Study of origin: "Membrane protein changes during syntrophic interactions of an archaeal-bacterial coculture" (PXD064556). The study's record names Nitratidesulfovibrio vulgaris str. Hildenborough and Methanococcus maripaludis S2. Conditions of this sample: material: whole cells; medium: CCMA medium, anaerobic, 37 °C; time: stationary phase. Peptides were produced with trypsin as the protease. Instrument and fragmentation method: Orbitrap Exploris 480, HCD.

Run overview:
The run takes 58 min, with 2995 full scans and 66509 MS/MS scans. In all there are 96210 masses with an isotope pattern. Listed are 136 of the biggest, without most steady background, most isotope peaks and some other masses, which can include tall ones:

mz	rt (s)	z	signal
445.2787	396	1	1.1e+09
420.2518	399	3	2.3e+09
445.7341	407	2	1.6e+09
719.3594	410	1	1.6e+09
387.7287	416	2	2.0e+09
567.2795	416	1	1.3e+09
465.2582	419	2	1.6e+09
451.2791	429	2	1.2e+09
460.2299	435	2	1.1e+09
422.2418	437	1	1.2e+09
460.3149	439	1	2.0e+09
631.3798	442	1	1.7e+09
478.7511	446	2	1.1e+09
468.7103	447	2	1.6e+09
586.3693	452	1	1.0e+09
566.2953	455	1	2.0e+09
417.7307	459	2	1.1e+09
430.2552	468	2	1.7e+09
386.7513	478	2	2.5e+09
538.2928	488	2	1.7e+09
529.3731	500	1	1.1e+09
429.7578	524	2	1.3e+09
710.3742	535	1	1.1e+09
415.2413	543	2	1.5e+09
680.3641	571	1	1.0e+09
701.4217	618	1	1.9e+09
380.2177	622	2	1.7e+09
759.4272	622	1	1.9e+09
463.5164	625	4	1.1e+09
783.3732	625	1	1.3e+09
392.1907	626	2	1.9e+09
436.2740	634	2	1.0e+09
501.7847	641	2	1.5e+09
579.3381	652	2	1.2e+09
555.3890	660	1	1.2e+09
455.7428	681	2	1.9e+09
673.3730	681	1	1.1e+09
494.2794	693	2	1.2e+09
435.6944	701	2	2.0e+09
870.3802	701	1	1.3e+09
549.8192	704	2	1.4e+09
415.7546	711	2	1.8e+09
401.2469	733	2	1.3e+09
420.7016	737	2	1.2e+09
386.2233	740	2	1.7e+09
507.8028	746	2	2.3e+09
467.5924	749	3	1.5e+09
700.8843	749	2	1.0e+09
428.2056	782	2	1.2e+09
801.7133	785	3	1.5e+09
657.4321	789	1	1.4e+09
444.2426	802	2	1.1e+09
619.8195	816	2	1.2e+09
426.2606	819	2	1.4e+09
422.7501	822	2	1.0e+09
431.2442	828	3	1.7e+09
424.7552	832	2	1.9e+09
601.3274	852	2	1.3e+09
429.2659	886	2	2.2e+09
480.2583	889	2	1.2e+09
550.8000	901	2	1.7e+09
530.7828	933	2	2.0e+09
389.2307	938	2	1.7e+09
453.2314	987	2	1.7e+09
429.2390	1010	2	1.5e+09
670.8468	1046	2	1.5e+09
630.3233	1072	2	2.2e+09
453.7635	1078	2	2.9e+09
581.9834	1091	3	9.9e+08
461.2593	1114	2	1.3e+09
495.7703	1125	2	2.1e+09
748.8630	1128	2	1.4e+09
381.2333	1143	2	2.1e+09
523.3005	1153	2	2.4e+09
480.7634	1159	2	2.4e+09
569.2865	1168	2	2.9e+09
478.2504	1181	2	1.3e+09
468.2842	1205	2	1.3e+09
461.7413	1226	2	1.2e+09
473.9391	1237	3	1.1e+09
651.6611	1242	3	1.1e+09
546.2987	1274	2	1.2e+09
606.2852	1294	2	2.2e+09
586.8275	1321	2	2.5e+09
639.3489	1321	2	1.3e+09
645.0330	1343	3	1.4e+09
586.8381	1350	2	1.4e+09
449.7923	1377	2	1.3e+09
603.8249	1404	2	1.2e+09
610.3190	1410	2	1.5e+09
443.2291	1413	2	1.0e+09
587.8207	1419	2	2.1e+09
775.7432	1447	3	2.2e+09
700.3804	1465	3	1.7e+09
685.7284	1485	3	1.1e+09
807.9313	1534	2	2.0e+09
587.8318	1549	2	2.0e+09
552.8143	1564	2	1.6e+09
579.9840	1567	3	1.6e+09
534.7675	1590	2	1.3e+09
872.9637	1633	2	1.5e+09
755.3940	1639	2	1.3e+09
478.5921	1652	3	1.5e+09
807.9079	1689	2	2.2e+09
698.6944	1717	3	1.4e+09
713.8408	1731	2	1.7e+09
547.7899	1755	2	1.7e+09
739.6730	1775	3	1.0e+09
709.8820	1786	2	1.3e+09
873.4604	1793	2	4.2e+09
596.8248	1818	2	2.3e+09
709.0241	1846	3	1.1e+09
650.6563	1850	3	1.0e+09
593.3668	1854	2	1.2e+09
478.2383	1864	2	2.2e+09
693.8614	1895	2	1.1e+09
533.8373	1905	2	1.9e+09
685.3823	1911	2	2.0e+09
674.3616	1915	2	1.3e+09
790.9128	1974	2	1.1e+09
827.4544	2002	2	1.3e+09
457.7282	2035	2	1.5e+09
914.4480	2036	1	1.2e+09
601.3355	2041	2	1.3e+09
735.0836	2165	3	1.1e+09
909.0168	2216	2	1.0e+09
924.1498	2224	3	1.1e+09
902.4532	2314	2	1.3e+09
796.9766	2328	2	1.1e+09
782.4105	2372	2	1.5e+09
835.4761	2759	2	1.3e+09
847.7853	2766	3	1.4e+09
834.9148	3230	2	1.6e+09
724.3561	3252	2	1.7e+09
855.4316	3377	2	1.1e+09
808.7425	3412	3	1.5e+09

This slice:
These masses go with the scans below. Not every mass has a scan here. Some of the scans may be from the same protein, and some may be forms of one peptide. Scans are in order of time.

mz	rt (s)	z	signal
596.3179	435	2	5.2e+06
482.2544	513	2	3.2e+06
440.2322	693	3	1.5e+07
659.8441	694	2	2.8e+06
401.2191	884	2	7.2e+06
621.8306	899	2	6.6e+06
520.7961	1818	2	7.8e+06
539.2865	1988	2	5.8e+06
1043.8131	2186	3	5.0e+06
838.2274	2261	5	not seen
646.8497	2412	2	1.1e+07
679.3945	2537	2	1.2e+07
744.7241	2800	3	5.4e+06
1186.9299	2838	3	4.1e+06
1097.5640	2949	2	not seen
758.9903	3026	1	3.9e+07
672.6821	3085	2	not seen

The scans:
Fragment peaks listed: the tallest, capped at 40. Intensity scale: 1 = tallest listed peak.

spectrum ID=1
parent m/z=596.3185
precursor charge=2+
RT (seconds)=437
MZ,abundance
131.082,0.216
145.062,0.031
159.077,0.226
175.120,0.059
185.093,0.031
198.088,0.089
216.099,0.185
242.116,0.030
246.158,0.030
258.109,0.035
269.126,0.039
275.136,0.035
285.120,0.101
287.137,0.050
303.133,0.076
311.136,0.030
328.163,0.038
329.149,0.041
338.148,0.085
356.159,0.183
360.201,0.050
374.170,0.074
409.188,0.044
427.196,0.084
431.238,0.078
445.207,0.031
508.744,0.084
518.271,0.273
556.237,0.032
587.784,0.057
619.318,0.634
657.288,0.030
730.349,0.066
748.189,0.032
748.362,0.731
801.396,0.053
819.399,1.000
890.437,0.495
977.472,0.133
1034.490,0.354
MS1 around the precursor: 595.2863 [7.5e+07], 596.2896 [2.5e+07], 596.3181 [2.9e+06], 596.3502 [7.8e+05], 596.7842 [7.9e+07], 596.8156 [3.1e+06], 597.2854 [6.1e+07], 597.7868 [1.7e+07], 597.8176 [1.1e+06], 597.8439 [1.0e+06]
Marked peaks: nothing assigned
Suggested sequence: no reliable match
Several fragments fit a peptide of similar m/z: SAGSAAETSANAR/2 at m/z 596.78, with 159.077 b2; 175.120 y1; 216.099 b3; 246.158 y2; 303.133 b4; 360.201 y3; 374.170 b5; 431.238 y4; 445.207 b6; 518.271 y5; 619.318 y6; 748.362 y7; 819.399 y8; 890.437 y9; 1034.490 y11

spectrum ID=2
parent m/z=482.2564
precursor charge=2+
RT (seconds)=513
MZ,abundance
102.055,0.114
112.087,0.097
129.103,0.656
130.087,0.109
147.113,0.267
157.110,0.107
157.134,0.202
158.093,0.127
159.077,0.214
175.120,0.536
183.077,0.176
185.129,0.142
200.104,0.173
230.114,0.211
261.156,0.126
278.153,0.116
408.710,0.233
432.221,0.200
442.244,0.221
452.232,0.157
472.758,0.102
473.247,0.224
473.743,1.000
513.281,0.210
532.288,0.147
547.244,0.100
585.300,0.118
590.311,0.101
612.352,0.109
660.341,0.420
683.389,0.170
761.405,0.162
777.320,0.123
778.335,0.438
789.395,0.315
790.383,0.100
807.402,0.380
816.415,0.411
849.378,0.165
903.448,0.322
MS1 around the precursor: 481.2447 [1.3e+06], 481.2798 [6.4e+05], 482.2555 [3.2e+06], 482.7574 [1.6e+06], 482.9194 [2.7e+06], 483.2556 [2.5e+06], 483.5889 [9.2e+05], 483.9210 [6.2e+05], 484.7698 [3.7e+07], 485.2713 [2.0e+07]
Marked peaks: 473.743 p-NH3 2+; 175.120 y1; 660.341 b6; 807.402 y7; 789.395 b7; 473.247 p-H2O 2+; 432.221 y4; 532.288 b4; 158.093 y1-NH3; 102.055 E immonium; 157.110 y1-H2O; 790.383 y7-NH3; 112.087 R-NH3 immonium
Suggested sequence: RFVEGAER (99%)
Probably mixed in: RVADAVAKQDDMK/3 at m/z 482.92, with 147.113 y1; 278.153 y2; 442.244 b4; 513.281 b5; 612.352 b6; 683.389 b7

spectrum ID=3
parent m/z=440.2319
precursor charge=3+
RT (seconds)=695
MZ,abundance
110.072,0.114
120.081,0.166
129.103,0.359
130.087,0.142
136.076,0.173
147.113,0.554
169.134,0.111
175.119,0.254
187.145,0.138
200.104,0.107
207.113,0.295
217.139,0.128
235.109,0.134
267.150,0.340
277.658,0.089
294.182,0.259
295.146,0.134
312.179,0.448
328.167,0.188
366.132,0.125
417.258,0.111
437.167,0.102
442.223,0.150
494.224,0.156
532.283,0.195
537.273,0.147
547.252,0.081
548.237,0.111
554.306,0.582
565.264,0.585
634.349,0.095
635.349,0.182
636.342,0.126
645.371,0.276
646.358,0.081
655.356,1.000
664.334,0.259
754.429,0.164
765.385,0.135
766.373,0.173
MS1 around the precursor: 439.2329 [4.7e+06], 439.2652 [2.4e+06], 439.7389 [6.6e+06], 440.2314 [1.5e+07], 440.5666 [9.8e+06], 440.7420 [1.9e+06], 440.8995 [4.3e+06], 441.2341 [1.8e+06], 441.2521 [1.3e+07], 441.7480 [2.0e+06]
Marked peaks: 655.356 y5; 565.264 b5; 554.306 y4; 312.179 y2; 207.113 int YA-CO; 664.334 b6; 175.119 y1; 136.076 Y immonium; 754.429 y6; 494.224 b4; 537.273 y4-NH3; 765.385 b7; 235.109 int YA; 636.342 a6; 366.132 int SDY; 110.072 H immonium; 548.237 b5-NH3; 437.167 int SDYA; 277.658 y4 2+; 547.252 b5-H2O
Suggested sequence: KSDYAVTIEHR (99%)

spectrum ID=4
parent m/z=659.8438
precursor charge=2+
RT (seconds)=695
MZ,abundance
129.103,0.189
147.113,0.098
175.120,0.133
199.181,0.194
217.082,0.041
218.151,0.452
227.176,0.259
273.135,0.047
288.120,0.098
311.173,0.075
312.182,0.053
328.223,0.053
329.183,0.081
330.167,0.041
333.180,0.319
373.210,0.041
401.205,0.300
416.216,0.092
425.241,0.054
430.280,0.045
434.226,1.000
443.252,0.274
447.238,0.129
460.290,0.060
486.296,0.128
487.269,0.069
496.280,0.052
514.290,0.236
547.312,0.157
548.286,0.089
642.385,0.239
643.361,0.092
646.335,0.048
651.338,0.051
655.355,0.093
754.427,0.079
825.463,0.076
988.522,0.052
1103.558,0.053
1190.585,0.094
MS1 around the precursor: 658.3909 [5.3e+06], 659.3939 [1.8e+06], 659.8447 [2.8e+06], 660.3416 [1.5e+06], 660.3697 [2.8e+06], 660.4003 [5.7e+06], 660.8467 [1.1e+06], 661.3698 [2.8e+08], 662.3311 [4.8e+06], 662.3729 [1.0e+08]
The same neutral mass as scan 3, in a different charge state and at about the same time. The peaks in common include that scan's y1, y2, y5 and y6.
Marked peaks: 175.120 y1; 1190.585 y10; 655.355 y5; 754.427 y6; 825.463 y7; 312.182 y2; 1103.558 y9; 988.522 y8; 651.338 p-NH3 2+
Suggested sequence: KSDYAVTIEHR (90%)

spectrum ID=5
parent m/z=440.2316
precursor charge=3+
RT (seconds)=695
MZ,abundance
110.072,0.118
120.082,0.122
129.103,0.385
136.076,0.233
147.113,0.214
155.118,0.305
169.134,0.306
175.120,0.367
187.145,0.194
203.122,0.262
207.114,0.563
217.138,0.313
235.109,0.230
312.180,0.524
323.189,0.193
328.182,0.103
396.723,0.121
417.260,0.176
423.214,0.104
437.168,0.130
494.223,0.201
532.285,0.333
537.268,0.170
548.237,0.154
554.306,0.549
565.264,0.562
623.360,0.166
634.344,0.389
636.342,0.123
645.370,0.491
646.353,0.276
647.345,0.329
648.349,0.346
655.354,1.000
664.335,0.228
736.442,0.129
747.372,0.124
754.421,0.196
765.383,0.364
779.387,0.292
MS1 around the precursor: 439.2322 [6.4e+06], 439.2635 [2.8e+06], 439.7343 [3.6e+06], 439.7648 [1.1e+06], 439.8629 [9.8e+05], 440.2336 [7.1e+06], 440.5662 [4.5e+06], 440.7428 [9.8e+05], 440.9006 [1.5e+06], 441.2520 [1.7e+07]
Same neutral mass as scan 4, in a different charge state and at about the same time. Recurring here: scan 4's y1, y2, y5 and y6.
Marked peaks: 655.354 y5; 207.114 int YA-CO; 565.264 b5; 554.306 y4; 312.180 y2; 175.120 y1; 765.383 b7; 136.076 Y immonium; 235.109 int YA; 664.335 b6; 494.223 b4; 754.421 y6; 537.268 a5; 548.237 b5-NH3; 437.168 int SDYA; 747.372 b7-H2O; 636.342 a6; 110.072 H immonium; 423.214 y3-H2O; 328.182 y5 2+
Suggested sequence: KSDYAVTIEHR (99%)

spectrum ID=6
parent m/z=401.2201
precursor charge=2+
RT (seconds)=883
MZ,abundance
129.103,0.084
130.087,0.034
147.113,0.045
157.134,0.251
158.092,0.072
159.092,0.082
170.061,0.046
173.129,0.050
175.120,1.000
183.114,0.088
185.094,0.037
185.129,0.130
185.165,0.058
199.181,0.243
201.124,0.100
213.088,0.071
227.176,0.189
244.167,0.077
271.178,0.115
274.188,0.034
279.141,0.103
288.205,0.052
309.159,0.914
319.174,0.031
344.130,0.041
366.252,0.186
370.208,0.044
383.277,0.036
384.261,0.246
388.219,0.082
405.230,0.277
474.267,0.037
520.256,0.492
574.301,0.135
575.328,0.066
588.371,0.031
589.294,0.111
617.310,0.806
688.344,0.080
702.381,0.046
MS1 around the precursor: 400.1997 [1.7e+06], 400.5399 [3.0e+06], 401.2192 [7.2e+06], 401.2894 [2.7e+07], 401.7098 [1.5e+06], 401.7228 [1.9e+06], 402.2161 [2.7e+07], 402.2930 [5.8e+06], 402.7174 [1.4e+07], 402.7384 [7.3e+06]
Marked peaks: 175.120 y1; 309.159 y5 2+; 617.310 y5; 520.256 y4; 405.230 y3; 157.134 a2; 185.129 b2; 688.344 y6; 158.092 y1-NH3; 213.088 int PD; 344.130 int PDM; 185.094 int PD-CO; 274.188 y2
Suggested sequence: LAPDMVR (99%)

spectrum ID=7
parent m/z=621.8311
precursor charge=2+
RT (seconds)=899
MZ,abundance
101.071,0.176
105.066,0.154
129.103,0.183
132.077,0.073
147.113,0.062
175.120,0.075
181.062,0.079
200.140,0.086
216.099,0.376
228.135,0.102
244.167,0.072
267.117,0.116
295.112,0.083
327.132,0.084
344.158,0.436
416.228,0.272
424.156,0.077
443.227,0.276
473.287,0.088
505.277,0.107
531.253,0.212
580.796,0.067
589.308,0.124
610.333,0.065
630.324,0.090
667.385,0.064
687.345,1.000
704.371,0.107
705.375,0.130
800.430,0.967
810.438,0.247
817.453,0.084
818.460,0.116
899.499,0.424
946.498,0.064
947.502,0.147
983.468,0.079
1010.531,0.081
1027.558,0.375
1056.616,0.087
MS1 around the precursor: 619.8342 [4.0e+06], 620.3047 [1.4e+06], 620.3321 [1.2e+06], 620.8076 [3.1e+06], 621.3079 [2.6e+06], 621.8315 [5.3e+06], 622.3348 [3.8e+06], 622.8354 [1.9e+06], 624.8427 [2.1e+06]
Marked peaks: 687.345 y7; 800.430 y8; 344.158 b3; 899.499 y9; 216.099 b2; 1027.558 y10; 443.227 b4; 416.228 y4; 531.253 y5; 101.071 Q immonium; 505.277 y10-H2O 2+; 228.135 int QV; 630.324 y6; 200.140 int QV-CO; 327.132 b3-NH3; 1010.531 y10-NH3; 175.120 y1
Suggested sequence: SQQVIGVDGSPR (99%)
Probably mixed in: M(ox)FELTDNARK/2 at m/z 620.81, with 147.113 y1; 295.112 b2; 424.156 b3; 704.371 y6; 817.453 y7; 946.498 y8

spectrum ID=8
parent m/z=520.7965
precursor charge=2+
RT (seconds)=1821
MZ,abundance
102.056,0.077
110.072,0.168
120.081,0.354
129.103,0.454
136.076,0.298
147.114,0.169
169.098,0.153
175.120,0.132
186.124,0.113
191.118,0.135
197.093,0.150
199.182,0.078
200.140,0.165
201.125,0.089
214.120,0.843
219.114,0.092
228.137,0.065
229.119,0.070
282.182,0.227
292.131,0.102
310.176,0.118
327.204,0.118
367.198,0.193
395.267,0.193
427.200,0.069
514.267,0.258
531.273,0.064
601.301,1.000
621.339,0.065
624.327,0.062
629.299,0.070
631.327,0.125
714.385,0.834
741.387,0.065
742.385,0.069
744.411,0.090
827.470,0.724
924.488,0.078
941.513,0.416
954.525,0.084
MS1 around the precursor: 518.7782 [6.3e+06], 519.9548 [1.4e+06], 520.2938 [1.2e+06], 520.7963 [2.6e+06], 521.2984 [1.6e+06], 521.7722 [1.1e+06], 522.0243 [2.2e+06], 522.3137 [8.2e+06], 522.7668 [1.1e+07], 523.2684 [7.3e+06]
Marked peaks: 601.301 y5; 214.120 b2; 714.385 y6; 827.470 y7; 129.103 y1-H2O; 941.513 y8; 120.081 F immonium; 136.076 Y immonium; 514.267 y4; 367.198 y3; 147.114 y1; 200.140 int NI-CO; 197.093 b2-NH3; 310.176 y2; 327.204 b3; 186.124 a2; 292.131 int SFG; 201.125 int IS; 924.488 y8-NH3; 228.137 int NI
Suggested sequence: VNIISFGYK (99%)

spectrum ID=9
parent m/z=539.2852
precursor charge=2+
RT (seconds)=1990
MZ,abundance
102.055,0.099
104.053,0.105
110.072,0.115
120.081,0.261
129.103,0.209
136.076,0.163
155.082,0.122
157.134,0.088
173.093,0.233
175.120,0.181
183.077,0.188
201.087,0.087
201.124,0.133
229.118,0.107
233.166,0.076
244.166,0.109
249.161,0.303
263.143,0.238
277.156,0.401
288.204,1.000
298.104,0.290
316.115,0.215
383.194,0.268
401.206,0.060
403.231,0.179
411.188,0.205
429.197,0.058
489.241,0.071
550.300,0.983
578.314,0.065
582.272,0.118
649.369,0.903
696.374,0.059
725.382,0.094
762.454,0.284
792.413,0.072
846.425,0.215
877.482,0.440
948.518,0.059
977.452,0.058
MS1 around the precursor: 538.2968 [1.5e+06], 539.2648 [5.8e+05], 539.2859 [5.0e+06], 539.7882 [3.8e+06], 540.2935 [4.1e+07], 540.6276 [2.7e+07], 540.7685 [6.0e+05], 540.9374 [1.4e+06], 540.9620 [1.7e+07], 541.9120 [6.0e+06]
Marked peaks: 288.204 y2; 550.300 y4; 649.369 y5; 877.482 y7; 298.104 b3-H2O; 762.454 y6; 120.081 F immonium; 173.093 a2; 316.115 b3; 411.188 b4-H2O; 183.077 b2-H2O; 175.120 y1; 403.231 y3; 201.124 int DL-CO; 229.118 int DL; 102.055 a1; 201.087 b2; 401.206 a4; 948.518 y8; 429.197 b4
Suggested sequence: EADLVFDLR (99%)

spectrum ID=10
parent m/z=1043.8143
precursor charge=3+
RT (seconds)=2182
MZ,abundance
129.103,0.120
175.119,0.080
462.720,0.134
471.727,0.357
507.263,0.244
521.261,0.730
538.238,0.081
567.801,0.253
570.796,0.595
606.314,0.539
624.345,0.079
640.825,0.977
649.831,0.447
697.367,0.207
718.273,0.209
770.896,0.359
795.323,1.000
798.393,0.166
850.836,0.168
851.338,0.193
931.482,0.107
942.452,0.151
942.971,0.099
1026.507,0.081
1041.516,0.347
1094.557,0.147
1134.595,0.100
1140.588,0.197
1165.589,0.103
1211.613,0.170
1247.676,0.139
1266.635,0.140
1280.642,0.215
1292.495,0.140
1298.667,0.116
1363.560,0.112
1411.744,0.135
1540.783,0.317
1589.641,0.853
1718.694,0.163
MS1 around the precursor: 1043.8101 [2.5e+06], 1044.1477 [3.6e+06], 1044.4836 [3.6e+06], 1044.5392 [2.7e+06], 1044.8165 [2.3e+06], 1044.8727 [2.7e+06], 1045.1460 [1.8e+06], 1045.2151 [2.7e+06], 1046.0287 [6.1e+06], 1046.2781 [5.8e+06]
Marked peaks: nothing assigned
Suggested sequence: unassigned
Several fragments fit a peptide of similar m/z: LDGRDIHIVDLPGTYSLTAYTQEEVVAR/3 at m/z 1044.54, with 175.119 y1; 931.482 y8; 1134.595 b10; 1165.589 y10; 1247.676 b11; 1266.635 y11

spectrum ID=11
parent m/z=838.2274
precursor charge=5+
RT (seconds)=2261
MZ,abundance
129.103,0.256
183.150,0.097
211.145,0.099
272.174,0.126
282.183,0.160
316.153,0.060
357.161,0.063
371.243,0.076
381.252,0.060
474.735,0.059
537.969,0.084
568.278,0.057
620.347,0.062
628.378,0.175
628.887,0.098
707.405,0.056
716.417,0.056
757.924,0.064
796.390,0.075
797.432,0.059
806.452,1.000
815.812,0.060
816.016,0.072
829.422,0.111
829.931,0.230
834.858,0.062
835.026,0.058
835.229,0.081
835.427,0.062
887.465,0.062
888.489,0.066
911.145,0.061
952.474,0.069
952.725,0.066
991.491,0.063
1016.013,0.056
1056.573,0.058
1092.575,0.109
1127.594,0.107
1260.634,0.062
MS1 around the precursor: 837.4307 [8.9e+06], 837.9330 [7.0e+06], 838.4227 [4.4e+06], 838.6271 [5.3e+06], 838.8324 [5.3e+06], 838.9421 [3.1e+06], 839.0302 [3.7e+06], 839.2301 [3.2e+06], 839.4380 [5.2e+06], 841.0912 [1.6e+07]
Marked peaks: nothing assigned
Suggested sequence: not identified

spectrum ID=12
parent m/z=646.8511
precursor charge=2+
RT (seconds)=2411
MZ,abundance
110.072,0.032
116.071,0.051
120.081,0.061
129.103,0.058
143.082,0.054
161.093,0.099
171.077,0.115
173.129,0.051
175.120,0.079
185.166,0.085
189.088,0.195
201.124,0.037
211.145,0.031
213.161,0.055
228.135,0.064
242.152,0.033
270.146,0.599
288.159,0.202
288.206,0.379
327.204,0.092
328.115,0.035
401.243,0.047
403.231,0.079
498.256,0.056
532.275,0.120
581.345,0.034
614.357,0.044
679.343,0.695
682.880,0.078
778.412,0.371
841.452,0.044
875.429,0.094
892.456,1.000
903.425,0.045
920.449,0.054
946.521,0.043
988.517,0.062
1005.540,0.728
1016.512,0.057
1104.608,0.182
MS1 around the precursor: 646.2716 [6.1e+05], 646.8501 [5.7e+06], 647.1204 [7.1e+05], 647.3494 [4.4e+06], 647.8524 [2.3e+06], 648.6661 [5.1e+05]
Marked peaks: 892.456 y7; 1005.540 y8; 679.343 y5; 270.146 b3-H2O; 288.206 y2; 778.412 y6; 288.159 b3; 189.088 b2; 1104.608 y9; 532.275 y4; 171.077 b2-H2O; 161.093 a2; 875.429 y7-NH3; 327.204 int VLN; 185.166 int VL-CO; 403.231 y3; 175.120 y1; 228.135 int LN; 988.517 y8-NH3; 120.081 F immonium; 498.256 b5-NH3; 213.161 int VL; 173.129 int TV-CO; 401.243 b4; 614.357 b6; 201.124 int TV
Suggested sequence: STVLNVFEDLR (99%)

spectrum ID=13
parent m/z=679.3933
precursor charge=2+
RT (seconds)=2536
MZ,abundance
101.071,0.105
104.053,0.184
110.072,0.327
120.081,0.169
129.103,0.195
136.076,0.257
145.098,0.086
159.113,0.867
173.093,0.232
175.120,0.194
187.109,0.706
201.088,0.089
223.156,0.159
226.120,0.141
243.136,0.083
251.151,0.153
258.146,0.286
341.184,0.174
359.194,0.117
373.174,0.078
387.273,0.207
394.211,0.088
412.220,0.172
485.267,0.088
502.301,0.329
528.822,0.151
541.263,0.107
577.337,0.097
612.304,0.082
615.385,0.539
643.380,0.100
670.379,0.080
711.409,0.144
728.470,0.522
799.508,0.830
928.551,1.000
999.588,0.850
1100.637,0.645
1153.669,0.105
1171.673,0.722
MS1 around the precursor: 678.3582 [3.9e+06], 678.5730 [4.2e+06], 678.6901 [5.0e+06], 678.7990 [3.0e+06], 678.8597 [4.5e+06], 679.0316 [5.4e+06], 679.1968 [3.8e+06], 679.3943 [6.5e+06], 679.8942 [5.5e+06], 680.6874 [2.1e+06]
Marked peaks: 928.551 y8; 159.113 a2; 999.588 y9; 799.508 y7; 1171.673 y11; 187.109 b2; 1100.637 y10; 615.385 y5; 728.470 y6; 502.301 y4; 258.146 b3; 173.093 int AT; 387.273 y3; 175.120 y1; 341.184 b4-H2O; 412.220 b5-H2O; 359.194 b4; 541.263 b6-H2O; 1153.669 y11-H2O; 577.337 y11-H2O 2+; 201.088 int AE; 145.098 int AT-CO; 612.304 b7-H2O; 670.379 p-H2O 2+; 373.174 int ATAE
Suggested sequence: SVATAEALLDVLR (99%)

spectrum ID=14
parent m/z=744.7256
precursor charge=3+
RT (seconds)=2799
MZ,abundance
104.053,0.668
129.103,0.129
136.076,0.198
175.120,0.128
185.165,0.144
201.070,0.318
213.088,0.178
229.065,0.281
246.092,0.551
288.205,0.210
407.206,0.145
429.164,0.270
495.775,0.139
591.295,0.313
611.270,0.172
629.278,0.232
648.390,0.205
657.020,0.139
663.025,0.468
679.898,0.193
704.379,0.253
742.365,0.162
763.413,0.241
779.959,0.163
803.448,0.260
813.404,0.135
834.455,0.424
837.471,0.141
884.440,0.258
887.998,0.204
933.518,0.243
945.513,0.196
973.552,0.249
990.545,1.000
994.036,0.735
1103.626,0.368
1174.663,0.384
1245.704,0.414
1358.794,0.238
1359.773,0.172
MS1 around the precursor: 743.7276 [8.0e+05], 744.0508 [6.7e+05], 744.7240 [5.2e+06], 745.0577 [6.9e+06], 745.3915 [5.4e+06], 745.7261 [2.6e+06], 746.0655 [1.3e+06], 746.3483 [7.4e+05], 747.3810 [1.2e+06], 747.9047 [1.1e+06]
Marked peaks: 104.053 M immonium; 591.295 y5; 803.448 y7; 704.379 y6; 973.552 y9; 288.205 y2; 136.076 Y immonium; 185.165 a2; 175.120 y1
Suggested sequence: VLDAQALEQYQGIVLGMDLR (90%)

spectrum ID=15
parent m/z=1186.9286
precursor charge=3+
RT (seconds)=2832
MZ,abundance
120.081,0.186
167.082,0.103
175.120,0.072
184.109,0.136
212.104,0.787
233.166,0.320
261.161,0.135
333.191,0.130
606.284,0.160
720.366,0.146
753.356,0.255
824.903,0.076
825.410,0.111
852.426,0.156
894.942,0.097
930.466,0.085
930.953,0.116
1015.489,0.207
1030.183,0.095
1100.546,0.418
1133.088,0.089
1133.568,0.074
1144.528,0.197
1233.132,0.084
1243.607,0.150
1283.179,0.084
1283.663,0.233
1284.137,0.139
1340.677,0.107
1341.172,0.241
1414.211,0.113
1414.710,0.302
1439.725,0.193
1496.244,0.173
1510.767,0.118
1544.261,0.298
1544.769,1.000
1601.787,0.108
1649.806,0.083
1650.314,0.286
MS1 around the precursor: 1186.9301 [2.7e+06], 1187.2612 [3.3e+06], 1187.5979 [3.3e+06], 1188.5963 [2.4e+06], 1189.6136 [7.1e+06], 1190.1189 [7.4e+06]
Marked peaks: 1544.769 y28 2+ isotope; 212.104 int PN; 1100.546 b20-NH3 2+; 233.166 a2; 1414.710 y26 2+ isotope; 1544.261 y28 2+; 1650.314 y30 2+ isotope; 753.356 y7; 1341.172 y25 2+ isotope; 1015.489 y9; 1144.528 y10; 1439.725 y13; 120.081 F immonium; 606.284 y6; 852.426 y8; 1243.607 y11; 720.366 y13 2+; 184.109 int PN-CO; 261.161 b2; 333.191 y3; 1510.767 y14; 1414.211 y26 2+; 1340.677 y25 2+; 1283.179 y24 2+; 1649.806 y30 2+; 175.120 y1
Suggested sequence: FLPNPYFDTSLRPQSGLDAPVVEYVFGTDSAR (90%)

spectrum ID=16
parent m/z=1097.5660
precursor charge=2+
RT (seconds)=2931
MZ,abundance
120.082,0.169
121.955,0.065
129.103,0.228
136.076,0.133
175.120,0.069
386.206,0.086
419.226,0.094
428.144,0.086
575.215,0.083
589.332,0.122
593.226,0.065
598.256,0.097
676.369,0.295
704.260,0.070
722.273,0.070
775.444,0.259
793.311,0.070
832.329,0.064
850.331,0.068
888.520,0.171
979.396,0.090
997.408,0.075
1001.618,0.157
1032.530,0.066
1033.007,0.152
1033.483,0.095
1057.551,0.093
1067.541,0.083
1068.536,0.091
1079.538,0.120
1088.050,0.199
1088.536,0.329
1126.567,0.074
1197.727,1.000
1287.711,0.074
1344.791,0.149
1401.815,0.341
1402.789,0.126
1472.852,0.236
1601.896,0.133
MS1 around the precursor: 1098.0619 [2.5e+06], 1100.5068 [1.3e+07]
Marked peaks: 1197.727 y13; 1401.815 y15; 1088.536 p-H2O 2+; 676.369 y8; 775.444 y9; 1472.852 y16; 129.103 y1-H2O; 888.520 y10; 120.082 F immonium; 1001.618 y11; 1344.791 y14; 1601.896 y17; 589.332 y7; 419.226 y5; 979.396 b10-H2O; 428.144 b5-H2O; 575.215 b6-H2O; 997.408 b10; 704.260 b7-H2O; 793.311 b8; 722.273 b7; 850.331 b9; 593.226 b6; 832.329 b9-H2O
Suggested sequence: SADDGFEAGFPVLIVSGLSGAGK (99%)

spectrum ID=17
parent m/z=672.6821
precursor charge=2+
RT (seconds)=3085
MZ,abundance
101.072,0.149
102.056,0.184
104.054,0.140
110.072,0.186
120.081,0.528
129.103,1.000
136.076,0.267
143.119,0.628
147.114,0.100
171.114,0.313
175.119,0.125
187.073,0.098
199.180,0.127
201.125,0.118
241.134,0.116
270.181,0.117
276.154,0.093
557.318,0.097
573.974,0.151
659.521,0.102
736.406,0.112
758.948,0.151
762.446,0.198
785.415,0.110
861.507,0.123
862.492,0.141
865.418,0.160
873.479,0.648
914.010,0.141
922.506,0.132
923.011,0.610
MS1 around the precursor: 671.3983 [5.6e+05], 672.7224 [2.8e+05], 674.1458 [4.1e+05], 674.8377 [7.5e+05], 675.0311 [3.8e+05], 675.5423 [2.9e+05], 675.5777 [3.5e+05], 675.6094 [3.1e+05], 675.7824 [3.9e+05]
Marked peaks: nothing assigned
Suggested sequence: not identified

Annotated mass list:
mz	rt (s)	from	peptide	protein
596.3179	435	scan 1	unlabelled	-
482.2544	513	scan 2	RFVEGAER	Transcriptional regulator, ArsR family/methyltransferase, UbiE/COQ5 family (Q72EH2)
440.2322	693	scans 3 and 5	KSDYAVTIEHR	DVU_1631
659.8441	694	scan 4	KSDYAVTIEHR	DVU_1631
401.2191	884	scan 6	LAPDMVR	DVU_1631
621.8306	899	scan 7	SQQVIGVDGSPR	Transcriptional regulator, ArsR family/methyltransferase, UbiE/COQ5 family (Q72EH2)
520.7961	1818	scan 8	VNIISFGYK	DVU_1631
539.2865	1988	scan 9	EADLVFDLR	DVU_1631
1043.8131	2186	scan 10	unlabelled	-
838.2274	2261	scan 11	unlabelled	-
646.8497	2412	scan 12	STVLNVFEDLR	DVU_1631
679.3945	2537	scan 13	SVATAEALLDVLR	DVU_1631
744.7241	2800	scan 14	VLDAQALEQYQGIVLGMDLR	DVU_1631
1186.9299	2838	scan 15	FLPNPYFDTSLRPQSGLDAPVVEYVFGTDSAR	DVU_1631
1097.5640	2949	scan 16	SADDGFEAGFPVLIVSGLSGAGK	DVU_1631
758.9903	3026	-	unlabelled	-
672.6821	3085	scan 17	unlabelled	-

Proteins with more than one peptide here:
- Scans 2 and 7: 2 peptides of Transcriptional regulator, ArsR family/methyltransferase, UbiE/COQ5 family (DVU_0606, Q72EH2, Nitratidesulfovibrio vulgaris). These scans cover residues 167-178 and 186-193 of its 307 residues.
- Scans 3, 4, 5, 6, 8, 9, 12, 13, 14, 15 and 16: 9 peptides of Nucleotide-binding protein DVU_1631 (DVU_1631, Q72BK4, Nitratidesulfovibrio vulgaris). These scans cover residues 7-40, 51-77, 183-191, 197-237 and 275-298 of its 303 residues.